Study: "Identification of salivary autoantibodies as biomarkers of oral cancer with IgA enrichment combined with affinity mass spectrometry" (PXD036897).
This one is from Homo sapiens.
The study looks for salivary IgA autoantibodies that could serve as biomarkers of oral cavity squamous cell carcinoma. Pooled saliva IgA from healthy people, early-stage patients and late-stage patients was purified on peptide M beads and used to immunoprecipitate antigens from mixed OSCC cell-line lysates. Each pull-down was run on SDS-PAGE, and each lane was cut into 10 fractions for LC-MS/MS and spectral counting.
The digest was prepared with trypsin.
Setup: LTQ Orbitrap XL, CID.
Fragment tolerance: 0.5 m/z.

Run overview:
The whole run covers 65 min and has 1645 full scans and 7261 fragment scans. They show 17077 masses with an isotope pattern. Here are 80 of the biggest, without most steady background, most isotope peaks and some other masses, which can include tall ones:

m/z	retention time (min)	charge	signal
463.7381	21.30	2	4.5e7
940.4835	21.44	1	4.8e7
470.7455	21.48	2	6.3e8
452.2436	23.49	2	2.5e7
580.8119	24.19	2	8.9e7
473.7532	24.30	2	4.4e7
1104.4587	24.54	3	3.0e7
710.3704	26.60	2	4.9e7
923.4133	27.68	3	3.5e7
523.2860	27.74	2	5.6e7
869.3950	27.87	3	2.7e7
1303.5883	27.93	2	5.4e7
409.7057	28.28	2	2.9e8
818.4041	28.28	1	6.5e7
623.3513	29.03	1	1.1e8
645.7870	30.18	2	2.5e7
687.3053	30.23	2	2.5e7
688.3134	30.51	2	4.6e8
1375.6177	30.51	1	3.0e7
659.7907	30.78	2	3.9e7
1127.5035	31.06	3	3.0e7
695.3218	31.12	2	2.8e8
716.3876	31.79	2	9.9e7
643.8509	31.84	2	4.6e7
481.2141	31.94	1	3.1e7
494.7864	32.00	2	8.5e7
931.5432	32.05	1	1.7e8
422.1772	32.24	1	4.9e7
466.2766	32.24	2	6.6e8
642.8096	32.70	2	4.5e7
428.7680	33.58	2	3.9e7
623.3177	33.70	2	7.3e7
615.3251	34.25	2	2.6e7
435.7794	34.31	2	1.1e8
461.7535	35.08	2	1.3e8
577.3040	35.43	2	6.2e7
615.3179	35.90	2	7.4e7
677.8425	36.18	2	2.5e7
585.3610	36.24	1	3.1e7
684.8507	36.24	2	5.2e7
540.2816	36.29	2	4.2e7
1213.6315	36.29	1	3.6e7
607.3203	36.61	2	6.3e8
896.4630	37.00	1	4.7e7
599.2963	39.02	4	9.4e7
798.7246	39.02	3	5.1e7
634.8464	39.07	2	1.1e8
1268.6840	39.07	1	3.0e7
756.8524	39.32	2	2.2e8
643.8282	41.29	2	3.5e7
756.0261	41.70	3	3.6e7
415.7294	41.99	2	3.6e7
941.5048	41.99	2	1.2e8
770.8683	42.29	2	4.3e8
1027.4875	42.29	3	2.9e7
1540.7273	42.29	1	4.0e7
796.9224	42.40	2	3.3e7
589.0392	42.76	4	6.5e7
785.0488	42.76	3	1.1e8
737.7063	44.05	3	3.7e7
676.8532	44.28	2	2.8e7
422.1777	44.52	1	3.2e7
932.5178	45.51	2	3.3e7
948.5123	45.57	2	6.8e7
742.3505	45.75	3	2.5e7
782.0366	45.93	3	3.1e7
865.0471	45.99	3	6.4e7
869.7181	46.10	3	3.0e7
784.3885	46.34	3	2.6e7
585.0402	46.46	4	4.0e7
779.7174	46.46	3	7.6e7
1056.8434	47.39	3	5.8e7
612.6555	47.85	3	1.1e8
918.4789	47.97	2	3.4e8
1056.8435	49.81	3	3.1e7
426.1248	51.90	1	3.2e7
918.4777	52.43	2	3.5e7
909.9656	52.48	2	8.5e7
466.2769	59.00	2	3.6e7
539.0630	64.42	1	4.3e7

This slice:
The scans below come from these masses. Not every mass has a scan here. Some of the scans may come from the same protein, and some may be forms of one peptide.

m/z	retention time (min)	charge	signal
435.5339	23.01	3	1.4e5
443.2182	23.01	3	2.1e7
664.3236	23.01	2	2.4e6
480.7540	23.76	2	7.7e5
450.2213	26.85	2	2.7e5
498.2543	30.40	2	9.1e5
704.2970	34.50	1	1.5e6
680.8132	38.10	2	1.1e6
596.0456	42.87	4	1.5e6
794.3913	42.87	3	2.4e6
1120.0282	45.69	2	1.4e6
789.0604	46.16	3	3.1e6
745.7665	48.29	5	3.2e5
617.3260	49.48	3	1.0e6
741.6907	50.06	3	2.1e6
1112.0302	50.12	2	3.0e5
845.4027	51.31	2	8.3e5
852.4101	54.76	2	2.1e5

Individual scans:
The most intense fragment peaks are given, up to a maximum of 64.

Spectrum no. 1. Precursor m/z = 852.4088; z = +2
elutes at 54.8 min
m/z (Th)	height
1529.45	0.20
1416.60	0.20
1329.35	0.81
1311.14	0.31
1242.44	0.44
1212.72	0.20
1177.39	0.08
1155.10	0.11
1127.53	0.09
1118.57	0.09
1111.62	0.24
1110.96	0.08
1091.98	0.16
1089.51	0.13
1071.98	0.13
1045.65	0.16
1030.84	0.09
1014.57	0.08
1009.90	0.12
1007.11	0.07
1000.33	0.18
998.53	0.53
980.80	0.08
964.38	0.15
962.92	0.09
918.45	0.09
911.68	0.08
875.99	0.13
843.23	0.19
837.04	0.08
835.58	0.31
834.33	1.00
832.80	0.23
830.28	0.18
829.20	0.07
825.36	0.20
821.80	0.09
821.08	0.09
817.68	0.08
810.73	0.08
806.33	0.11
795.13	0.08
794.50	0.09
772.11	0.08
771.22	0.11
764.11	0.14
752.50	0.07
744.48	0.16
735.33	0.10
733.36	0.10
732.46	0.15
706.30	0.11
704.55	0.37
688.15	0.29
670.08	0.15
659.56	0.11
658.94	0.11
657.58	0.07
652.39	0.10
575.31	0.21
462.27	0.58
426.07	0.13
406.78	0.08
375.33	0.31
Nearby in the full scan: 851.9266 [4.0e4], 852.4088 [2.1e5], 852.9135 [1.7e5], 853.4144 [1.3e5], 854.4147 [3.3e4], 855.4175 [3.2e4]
Assigned peaks: no ion series assigned
Best match: none found

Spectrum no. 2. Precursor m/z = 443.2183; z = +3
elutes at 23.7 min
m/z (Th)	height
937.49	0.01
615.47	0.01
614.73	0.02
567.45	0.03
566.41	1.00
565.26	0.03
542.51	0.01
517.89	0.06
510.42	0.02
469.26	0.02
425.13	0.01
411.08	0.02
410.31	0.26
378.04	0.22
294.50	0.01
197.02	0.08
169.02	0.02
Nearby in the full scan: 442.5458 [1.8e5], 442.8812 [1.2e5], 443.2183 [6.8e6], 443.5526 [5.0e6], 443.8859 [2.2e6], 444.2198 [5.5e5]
Assigned peaks:
  937.49 y7
  469.26 y7++
  517.89 y8++
  566.41 y9++
  378.04 y9+++
  614.73 y10++
  410.31 y10+++
  197.02 b2
  169.02 a2
Best match: VPPPPPC[+71.0371]C[+57.0215]HPR
Match probability: 35%
Alternative assignments: anything else (65%)
From: Immunoglobulin alpha-2 heavy chain (P0DOX2) (or a close relative), if the peptide is right

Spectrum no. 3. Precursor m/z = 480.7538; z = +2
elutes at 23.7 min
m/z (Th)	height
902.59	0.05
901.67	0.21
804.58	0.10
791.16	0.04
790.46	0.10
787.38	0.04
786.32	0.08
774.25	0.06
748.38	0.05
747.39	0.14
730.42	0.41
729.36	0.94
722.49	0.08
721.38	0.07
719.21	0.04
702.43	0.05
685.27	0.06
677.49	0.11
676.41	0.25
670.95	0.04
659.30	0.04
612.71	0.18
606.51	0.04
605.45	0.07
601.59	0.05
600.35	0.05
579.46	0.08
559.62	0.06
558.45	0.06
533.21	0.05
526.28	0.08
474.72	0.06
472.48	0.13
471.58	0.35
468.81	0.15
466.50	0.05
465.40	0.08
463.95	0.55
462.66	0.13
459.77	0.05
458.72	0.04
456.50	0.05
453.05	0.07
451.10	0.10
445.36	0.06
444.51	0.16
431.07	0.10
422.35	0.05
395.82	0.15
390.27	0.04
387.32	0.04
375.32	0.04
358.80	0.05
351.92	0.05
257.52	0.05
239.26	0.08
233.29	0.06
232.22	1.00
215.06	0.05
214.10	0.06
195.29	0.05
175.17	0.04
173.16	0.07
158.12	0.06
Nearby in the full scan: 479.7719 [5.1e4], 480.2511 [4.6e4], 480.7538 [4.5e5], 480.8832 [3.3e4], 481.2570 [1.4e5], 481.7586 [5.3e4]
Assigned peaks:
  175.17 y1
  232.22 y2
  676.41 y5
  804.58 y6
  600.35 b4
  729.36 b5
  786.32 b6
  158.12 y1-NH3
  659.30 y5-NH3
  677.49 y5 13C
  730.42 b5 13C
Best match: RKWEEGR
Match probability: 95%
Alternative assignments: none close
From: Glycogenin-2 (GYG2, O15488)

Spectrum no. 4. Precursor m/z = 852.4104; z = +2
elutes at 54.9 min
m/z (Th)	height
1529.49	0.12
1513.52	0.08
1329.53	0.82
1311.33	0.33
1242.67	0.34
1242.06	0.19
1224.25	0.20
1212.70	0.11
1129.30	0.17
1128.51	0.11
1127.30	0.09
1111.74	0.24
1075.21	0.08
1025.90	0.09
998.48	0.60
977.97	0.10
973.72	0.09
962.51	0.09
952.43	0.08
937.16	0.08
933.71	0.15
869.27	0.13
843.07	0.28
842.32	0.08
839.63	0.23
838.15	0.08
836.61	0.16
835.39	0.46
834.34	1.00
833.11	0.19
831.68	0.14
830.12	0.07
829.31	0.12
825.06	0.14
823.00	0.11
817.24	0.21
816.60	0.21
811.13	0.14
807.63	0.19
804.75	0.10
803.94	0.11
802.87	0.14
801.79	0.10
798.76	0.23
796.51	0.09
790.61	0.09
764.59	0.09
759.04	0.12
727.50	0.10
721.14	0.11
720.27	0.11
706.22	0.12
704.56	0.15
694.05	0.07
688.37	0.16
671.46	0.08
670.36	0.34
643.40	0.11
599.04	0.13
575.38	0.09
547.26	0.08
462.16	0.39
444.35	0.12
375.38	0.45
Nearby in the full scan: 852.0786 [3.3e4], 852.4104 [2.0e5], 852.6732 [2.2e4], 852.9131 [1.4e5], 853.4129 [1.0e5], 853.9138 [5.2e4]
Assigned peaks: no ion series assigned
Best match: no confident match

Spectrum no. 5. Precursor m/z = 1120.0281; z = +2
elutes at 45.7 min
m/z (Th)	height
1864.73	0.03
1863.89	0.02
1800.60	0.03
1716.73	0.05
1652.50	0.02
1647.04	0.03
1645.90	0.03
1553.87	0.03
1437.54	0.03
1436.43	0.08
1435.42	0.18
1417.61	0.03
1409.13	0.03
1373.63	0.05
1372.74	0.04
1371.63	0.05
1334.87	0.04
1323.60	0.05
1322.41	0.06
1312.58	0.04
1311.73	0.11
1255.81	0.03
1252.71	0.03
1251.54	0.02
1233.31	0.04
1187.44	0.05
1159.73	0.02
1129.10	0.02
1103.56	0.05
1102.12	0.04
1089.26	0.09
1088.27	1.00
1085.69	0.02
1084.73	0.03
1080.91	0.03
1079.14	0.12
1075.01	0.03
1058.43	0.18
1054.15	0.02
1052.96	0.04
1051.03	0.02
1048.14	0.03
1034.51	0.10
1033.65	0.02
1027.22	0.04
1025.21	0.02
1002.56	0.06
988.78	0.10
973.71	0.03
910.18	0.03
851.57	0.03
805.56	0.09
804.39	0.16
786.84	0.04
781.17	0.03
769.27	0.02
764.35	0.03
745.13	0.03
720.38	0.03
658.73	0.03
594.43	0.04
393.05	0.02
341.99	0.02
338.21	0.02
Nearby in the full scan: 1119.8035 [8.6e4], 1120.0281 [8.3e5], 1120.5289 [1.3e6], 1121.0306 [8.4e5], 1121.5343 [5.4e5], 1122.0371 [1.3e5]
Assigned peaks:
  594.43 y5
  804.39 y7
  988.78 y9
  1311.73 y12
  1251.54 b11
  1322.41 b12
  1435.42 b13
  1645.90 b15
  1716.73 b16
  1863.89 b17
  910.18 b8-H2O
  1233.31 b11-H2O
  1417.61 b13-H2O
  805.56 y7 13C
  1312.58 y12 13C
  1323.60 b12 13C
  1436.43 b13 13C
  1647.04 b15 13C
Best match: GETFSC[+57.0215]M[+15.9949]VGHEALPLAFTQK
Match probability: 90%
Alternative assignments: none close
From: Immunoglobulin alpha-2 heavy chain (P0DOX2) (or a close relative)

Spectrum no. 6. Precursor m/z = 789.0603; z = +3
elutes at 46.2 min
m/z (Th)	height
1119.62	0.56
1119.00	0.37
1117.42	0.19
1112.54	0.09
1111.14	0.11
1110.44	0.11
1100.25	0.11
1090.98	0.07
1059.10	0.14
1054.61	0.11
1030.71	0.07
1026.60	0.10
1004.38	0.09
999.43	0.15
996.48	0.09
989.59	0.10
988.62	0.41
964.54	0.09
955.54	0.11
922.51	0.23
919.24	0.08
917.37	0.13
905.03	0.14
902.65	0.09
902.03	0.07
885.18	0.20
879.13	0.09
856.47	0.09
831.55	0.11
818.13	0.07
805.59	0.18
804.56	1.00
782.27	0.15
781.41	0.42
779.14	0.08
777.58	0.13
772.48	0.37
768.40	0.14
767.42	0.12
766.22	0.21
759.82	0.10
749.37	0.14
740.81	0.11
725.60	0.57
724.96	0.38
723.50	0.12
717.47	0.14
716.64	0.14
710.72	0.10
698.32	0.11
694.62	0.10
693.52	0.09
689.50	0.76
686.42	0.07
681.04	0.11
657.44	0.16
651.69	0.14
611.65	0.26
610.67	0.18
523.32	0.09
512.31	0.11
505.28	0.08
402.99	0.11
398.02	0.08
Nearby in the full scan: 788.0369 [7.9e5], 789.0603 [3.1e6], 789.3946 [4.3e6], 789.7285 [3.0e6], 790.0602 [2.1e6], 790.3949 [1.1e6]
Assigned peaks:
  523.32 y4
  804.56 y7
  402.99 y7++
  988.62 y9
  902.03 y16++
  1090.98 y19++
  1119.00 y20++
  955.54 b8
  1054.61 b9
  689.50 b12++
  724.96 b13++
  781.41 b14++
  505.28 y4-H2O
  772.48 b14-H2O++
  805.59 y7 13C
  989.59 y9 13C
Best match: KGETFSC[+71.0371]MVGHEALPLAFTQK
Match probability: 70%
Alternative assignments: anything else (30%)
From: Immunoglobulin alpha-2 heavy chain (P0DOX2) (or a close relative), if the peptide is right

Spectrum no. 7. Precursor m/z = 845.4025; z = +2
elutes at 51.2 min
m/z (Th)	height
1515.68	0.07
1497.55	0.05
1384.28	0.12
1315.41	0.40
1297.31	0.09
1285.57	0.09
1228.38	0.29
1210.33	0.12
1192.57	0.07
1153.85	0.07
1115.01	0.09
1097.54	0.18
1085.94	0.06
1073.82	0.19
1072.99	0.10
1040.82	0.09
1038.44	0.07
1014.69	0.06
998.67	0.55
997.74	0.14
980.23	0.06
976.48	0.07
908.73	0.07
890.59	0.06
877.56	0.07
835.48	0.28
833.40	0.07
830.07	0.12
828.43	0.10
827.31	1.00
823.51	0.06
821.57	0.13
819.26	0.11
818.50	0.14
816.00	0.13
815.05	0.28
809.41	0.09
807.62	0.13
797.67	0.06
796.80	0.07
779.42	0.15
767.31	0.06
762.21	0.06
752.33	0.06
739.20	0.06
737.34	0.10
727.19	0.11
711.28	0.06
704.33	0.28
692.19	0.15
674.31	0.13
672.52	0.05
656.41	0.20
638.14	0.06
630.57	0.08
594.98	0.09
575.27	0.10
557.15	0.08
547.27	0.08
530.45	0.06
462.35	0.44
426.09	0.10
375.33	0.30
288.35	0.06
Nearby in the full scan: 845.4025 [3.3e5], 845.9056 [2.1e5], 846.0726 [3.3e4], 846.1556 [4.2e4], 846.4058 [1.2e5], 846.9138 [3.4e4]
Assigned peaks:
  288.35 y2
  375.33 y3
  462.35 y4
  704.33 y6
  835.48 y7
  998.67 y8
  1097.54 y9
  1285.57 y11
  737.34 y13++
  692.19 b7
  1228.38 b11
  1315.41 b12
  1515.68 b14
  674.31 b7-H2O
  1497.55 b14-H2O
  827.31 a8
  575.27 y5 or b6-H2O
Best match: DTSTSTVYMELSSLR
Match probability: 99%
Alternative assignments: none close
From: Immunoglobulin heavy variable 1-46 (IGHV1-46, P01743)

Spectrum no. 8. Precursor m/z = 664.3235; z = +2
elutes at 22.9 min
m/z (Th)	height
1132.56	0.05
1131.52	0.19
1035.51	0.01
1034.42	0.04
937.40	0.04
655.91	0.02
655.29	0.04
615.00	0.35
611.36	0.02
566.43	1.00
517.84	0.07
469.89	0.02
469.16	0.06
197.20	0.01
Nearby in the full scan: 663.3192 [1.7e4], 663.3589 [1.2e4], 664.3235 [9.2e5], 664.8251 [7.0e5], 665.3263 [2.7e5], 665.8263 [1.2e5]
Assigned peaks:
  937.40 y7
  469.16 y7++
  1034.42 y8
  517.84 y8++
  1131.52 y9
  566.43 y9++
  615.00 y10++
  197.20 b2
  655.29 parent-H2O++
  1035.51 y8 13C
  1132.56 y9 13C
Best match: VPPPPPC[+71.0371]C[+57.0215]HPR
Match probability: 35%
Alternative assignments: anything else (65%)
From: Immunoglobulin alpha-2 heavy chain (P0DOX2) (or a close relative), if the peptide is right

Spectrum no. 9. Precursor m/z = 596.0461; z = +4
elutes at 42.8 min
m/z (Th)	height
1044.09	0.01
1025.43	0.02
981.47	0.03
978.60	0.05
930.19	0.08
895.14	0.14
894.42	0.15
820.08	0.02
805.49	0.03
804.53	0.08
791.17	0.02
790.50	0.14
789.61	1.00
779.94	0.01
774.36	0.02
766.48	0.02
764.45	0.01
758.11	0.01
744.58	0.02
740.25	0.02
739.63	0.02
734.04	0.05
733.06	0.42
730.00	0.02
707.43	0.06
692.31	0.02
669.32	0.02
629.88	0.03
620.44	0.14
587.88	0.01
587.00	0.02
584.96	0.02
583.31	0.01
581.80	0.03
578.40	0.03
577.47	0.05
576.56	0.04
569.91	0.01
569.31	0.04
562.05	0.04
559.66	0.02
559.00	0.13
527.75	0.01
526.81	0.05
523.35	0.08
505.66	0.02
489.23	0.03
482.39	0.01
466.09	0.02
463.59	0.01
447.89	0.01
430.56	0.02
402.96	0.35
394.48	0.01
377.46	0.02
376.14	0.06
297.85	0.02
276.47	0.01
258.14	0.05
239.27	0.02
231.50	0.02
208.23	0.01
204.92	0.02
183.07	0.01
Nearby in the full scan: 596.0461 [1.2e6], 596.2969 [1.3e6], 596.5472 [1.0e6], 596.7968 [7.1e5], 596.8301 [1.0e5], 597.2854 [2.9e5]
Assigned peaks:
  376.14 y3
  523.35 y4
  297.85 y5++
  707.43 y6
  804.53 y7
  402.96 y7++
  733.06 b13++
  789.61 b14++
  559.00 b15+++
  930.19 b17++
  620.44 b17+++
  258.14 y2-NH3
  805.49 y7 13C
Best match: KGE[+14.0157]TFSC[+57.0215]M[+15.9949]VGHEALPLAFTQK
Match probability: 20%
Alternative assignments: K[+14.0157]GETFSC[+57.0215]M[+15.9949]VGHEALPLAFTQK (10%); KGETFSC[+57.0215]M[+15.9949]VGHE[+14.0157]ALPLAFTQK (5%); anything else (65%)
Positional isomers that this scan does not fully resolve.
From: Immunoglobulin alpha-2 heavy chain (P0DOX2) (or a close relative), if the peptide is right

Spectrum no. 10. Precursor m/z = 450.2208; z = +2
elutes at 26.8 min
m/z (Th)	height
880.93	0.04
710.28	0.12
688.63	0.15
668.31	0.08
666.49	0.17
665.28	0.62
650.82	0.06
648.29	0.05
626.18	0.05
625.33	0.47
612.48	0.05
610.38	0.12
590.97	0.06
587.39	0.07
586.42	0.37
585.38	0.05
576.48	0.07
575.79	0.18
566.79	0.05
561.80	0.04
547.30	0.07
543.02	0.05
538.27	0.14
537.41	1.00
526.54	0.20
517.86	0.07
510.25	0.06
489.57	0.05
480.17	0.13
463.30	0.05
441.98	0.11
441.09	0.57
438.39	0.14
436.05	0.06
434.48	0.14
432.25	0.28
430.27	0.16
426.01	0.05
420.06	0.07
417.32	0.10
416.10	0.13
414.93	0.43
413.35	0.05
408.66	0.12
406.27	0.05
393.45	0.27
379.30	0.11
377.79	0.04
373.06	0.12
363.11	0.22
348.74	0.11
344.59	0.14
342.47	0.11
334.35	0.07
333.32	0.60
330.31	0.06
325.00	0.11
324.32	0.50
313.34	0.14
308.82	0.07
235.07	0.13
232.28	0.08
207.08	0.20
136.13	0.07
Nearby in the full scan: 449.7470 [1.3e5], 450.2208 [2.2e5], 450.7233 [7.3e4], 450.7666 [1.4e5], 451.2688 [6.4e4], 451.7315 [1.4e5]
Assigned peaks:
  480.17 y4
  537.41 y5
  665.28 y6
  235.07 b2
  363.11 b3
  420.06 b4
  668.31 b6
  648.29 y6-NH3
  324.32 y6-H2O++
  207.08 a2
  333.32 y6++ or y3
  441.09 parent-H2O++
  538.27 y5 13C
Best match: YAQGFTGR
Match probability: 98%
Alternative assignments: none close
From: Immunoglobulin heavy variable 7-4-1 (IGHV7-4-1, A0A0J9YVY3) (or a close relative)

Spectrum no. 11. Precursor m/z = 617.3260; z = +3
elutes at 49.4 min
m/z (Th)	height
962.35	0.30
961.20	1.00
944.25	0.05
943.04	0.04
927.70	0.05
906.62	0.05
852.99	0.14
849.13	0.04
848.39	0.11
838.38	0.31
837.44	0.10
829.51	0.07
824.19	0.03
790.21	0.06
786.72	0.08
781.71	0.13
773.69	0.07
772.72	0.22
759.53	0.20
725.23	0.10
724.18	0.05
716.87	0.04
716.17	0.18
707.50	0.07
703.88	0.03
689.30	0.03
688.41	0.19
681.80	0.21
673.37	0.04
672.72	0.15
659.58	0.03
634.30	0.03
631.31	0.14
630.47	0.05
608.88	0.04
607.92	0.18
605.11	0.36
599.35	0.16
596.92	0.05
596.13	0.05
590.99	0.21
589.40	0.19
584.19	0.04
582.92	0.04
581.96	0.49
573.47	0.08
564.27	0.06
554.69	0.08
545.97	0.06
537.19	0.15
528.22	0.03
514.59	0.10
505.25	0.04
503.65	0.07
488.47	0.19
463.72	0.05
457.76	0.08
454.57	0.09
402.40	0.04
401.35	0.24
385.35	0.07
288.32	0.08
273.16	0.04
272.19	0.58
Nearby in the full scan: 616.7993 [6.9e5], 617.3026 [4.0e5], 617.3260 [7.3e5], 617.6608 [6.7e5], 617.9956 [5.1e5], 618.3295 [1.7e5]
Assigned peaks:
  288.32 y2
  581.96 y10++
  688.41 b6
  725.23 b13++
  781.71 b14++
  838.38 b15++
  599.35 y5-NH3
  689.30 b6 13C
Best match: ISMIQDRAFGDLTNLR
Match probability: 45%
Alternative assignments: anything else (55%)
From: SLIT and NTRK-like protein 5 (SLITRK5, O94991), if the peptide is right

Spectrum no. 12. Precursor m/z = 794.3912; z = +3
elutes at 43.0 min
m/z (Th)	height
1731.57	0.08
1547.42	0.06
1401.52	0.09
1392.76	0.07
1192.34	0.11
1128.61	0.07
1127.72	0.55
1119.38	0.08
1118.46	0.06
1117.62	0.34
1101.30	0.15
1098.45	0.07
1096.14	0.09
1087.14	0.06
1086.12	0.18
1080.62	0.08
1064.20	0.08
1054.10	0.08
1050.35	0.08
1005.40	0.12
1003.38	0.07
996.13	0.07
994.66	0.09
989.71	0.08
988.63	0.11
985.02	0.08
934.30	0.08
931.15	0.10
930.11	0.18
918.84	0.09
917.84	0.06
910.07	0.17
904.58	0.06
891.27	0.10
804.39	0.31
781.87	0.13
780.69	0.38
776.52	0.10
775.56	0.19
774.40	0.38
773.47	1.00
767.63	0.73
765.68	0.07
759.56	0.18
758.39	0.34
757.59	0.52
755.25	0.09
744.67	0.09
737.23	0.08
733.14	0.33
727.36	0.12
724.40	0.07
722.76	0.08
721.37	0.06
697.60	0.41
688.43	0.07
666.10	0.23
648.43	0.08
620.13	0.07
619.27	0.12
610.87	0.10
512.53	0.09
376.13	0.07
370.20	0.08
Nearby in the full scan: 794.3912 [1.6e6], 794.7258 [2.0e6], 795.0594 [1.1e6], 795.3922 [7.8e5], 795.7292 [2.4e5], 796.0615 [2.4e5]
Assigned peaks:
  376.13 y3
  804.39 y7
  988.63 y9
  1117.62 y10
  910.07 y16++
  1098.45 y19++
  697.60 b12++
  930.11 b17++
  1003.38 b18++
  1054.10 b19++
  1392.76 y13-H2O
  688.43 b12-H2O++
  994.66 b18-H2O++
  733.14 b13++ or y19+++
  989.71 y9 13C
  1118.46 y10 13C
Best match: KGETFSC[+71.0371]M[+15.9949]VGHEALPLAFTQK
Match probability: 65%
Alternative assignments: anything else (35%)
From: Immunoglobulin alpha-2 heavy chain (P0DOX2) (or a close relative), if the peptide is right

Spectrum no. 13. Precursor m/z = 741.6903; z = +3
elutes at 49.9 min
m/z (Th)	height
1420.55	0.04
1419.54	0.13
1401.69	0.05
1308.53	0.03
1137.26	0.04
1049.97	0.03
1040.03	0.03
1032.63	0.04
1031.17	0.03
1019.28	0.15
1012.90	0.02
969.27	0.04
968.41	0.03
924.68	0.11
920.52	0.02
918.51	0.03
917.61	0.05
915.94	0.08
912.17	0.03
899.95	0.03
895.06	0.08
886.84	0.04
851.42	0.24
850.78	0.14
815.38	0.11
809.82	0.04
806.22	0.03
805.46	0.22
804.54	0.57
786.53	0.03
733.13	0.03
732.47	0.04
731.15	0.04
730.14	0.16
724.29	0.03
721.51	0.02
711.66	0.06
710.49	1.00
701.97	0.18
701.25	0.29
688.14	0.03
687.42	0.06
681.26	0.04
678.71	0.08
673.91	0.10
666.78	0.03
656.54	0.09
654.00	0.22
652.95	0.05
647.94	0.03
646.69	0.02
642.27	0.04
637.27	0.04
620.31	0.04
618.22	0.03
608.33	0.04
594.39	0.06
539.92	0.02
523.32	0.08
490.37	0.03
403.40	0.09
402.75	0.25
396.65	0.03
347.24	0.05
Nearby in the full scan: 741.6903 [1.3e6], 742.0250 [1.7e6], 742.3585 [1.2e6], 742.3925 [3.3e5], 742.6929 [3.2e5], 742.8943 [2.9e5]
Compared with scan 5, this peptide measures about 15.99 Da lighter. Shared peaks include that scan's y5 and y7. Moved by the same mass: that scan's b13 to 1419.54.
Assigned peaks:
  523.32 y4
  594.39 y5
  804.54 y7
  402.75 y7++
  917.61 y8
  656.54 y12++
  895.06 y16++
  1019.28 y18++
  969.27 b9
  654.00 b12++
  1419.54 b13
  710.49 b13++
  815.38 b15++
  850.78 b16++
  924.68 b17++
  786.53 y7-H2O
  673.91 y18-H2O+++
  701.25 b13-H2O++
  805.46 y7 13C
  918.51 y8 13C
  1420.55 b13 13C
Best match: GETFSC[+57.0215]MVGHEALPLAFTQK
Match probability: 99%
Alternative assignments: none close
From: Immunoglobulin alpha-2 heavy chain (P0DOX2) (or a close relative)

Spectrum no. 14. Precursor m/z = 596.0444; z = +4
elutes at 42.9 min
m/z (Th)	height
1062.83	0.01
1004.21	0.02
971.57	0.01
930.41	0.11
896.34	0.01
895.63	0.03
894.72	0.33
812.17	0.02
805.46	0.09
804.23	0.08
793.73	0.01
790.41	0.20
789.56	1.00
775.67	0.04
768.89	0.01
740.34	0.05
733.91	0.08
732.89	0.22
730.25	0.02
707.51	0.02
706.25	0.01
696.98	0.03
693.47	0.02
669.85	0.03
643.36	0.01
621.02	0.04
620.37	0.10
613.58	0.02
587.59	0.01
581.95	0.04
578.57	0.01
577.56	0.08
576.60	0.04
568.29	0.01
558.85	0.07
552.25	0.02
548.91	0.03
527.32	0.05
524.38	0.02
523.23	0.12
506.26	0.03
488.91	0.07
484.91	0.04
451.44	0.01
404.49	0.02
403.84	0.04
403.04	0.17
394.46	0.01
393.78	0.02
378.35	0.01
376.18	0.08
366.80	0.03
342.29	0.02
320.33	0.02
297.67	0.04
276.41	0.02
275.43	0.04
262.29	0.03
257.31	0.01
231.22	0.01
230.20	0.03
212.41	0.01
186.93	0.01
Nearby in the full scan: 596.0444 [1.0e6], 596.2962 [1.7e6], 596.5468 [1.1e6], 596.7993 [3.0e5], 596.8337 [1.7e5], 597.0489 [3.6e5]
Compared with scan 13, the neutral mass is about 158.10 Da heavier. The peaks in common include scan 13's y4, y7 and y7++. Shifted by that mass, divided by the ion's charge: that scan's b13++ to 789.56 (b14++ here), b15++ to 894.72 (b16++ here).
Assigned peaks:
  376.18 y3
  523.23 y4
  262.29 y4++
  297.67 y5++
  707.51 y6
  804.23 y7
  403.04 y7++
  789.56 b14++
  894.72 b16++
  930.41 b17++
  620.37 b17+++
  506.26 y4-NH3
  732.89 b13++ or y19+++
  524.38 y4 13C
Best match: KGE[+14.0157]TFSC[+57.0215]M[+15.9949]VGHEALPLAFTQK
Match probability: 55%
Alternative assignments: K[+14.0157]GETFSC[+57.0215]M[+15.9949]VGHEALPLAFTQK (15%); KGETFSC[+57.0215]M[+15.9949]VGHE[+14.0157]ALPLAFTQK (15%)
Positional isomers that this scan does not fully resolve.
From: Immunoglobulin alpha-2 heavy chain (P0DOX2) (or a close relative)

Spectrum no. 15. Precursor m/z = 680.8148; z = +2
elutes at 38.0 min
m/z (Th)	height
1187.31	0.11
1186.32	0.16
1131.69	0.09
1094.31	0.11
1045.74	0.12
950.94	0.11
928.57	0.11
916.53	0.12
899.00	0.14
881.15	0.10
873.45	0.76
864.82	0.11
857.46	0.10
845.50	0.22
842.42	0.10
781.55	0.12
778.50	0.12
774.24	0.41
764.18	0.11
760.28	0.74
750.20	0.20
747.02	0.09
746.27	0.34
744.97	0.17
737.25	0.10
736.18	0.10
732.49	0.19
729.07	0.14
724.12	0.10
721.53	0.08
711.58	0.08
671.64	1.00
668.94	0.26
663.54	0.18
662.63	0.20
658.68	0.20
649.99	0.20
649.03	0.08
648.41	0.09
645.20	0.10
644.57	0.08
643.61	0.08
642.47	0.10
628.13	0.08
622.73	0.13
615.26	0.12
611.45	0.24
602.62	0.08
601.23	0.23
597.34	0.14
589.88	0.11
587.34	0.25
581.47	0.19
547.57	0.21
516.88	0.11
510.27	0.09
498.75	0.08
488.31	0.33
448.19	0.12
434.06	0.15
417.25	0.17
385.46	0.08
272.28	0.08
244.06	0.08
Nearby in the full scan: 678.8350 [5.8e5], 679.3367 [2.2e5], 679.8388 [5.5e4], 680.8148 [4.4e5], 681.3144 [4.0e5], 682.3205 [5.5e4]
Assigned peaks:
  448.19 y3
  611.45 y4
  774.24 y5
  873.45 y6
  417.25 b4
  488.31 b5
  587.34 b6
  671.64 parent-H2O++
Best match: AEDTAVYYC[+57.0215]VR[+14.0157]
Match probability: 60%
Alternative assignments: anything else (40%)
From: Probable non-functional immunoglobulin heavy variable 3-35 (IGHV3-35, A0A0C4DH35), if the peptide is right

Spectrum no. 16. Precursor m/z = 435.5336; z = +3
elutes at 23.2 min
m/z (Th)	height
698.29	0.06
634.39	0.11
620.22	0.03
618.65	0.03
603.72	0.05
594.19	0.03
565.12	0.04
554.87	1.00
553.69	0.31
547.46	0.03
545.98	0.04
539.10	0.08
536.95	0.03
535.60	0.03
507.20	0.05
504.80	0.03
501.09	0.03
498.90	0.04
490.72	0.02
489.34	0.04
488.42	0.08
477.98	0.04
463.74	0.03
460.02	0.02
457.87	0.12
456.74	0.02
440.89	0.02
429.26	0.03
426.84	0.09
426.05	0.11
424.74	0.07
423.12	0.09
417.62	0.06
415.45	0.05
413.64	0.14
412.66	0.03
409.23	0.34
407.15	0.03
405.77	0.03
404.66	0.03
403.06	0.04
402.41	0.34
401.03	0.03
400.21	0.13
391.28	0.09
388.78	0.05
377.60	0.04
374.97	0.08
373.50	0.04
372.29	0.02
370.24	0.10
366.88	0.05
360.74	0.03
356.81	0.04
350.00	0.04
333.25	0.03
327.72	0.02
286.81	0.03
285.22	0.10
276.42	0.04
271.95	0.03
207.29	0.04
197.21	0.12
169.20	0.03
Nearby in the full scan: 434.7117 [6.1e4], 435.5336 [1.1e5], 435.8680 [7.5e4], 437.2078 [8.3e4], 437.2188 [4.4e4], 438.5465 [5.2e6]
Assigned peaks:
  285.22 y4++
  457.87 y7++
  554.87 y9++
  370.24 y9+++
  197.21 b2
  391.28 b4
  488.42 b5
  169.20 a2
  409.23 y3 or y6++
Best match: VPPPPPC[+47.9847]C[+57.0215]HPR
Match probability: 85%
Alternative assignments: anything else (15%)
From: Immunoglobulin alpha-2 heavy chain (P0DOX2) (or a close relative)

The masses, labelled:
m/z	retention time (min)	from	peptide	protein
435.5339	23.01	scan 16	VPPPPPC[+47.9847]C[+57.0215]HPR	Immunoglobulin alpha-2 heavy chain (P0DOX2) (or a close relative)
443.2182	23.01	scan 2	VPPPPPC[+71.0371]C[+57.0215]HPR (only a guess)	Immunoglobulin alpha-2 heavy chain (P0DOX2) (or a close relative), if the peptide is right
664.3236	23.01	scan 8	VPPPPPC[+71.0371]C[+57.0215]HPR (only a guess)	Immunoglobulin alpha-2 heavy chain (P0DOX2) (or a close relative), if the peptide is right
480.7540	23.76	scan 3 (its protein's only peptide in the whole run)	RKWEEGR	GYG2 (rests on one peptide)
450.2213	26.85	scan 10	YAQGFTGR	IGHV7-4-1 (or a close relative)
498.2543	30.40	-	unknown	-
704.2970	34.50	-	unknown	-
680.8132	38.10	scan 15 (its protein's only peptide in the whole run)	AEDTAVYYC[+57.0215]VR[+14.0157] (uncertain)	IGHV3-35, if the peptide is right (rests on one peptide)
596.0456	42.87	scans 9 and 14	KGE[+14.0157]TFSC[+57.0215]M[+15.9949]VGHEALPLAFTQK (site uncertain)	Immunoglobulin alpha-2 heavy chain (P0DOX2) (or a close relative)
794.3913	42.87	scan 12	KGETFSC[+71.0371]M[+15.9949]VGHEALPLAFTQK (uncertain)	Immunoglobulin alpha-2 heavy chain (P0DOX2) (or a close relative), if the peptide is right
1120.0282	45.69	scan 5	GETFSC[+57.0215]M[+15.9949]VGHEALPLAFTQK	Immunoglobulin alpha-2 heavy chain (P0DOX2) (or a close relative)
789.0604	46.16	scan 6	KGETFSC[+71.0371]MVGHEALPLAFTQK (uncertain)	Immunoglobulin alpha-2 heavy chain (P0DOX2) (or a close relative), if the peptide is right
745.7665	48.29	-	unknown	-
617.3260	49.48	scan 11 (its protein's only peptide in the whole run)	ISMIQDRAFGDLTNLR (only a guess)	SLITRK5, if the peptide is right (rests on one peptide)
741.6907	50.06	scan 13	GETFSC[+57.0215]MVGHEALPLAFTQK	Immunoglobulin alpha-2 heavy chain (P0DOX2) (or a close relative)
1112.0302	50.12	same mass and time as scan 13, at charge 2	GETFSC[+57.0215]MVGHEALPLAFTQK	Immunoglobulin alpha-2 heavy chain (P0DOX2) (or a close relative)
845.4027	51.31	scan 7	DTSTSTVYMELSSLR	IGHV1-46
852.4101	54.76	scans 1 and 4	unknown	-

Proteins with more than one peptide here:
- Scans 5, 13, 14 and 16: 3 peptides of Immunoglobulin alpha-2 heavy chain (P0DOX2). These scans cover residues 218-228 and 409-429 of its 455 residues. Each could also come from a close relative. Scans 2, 6, 8, 9 and 12 may belong here too.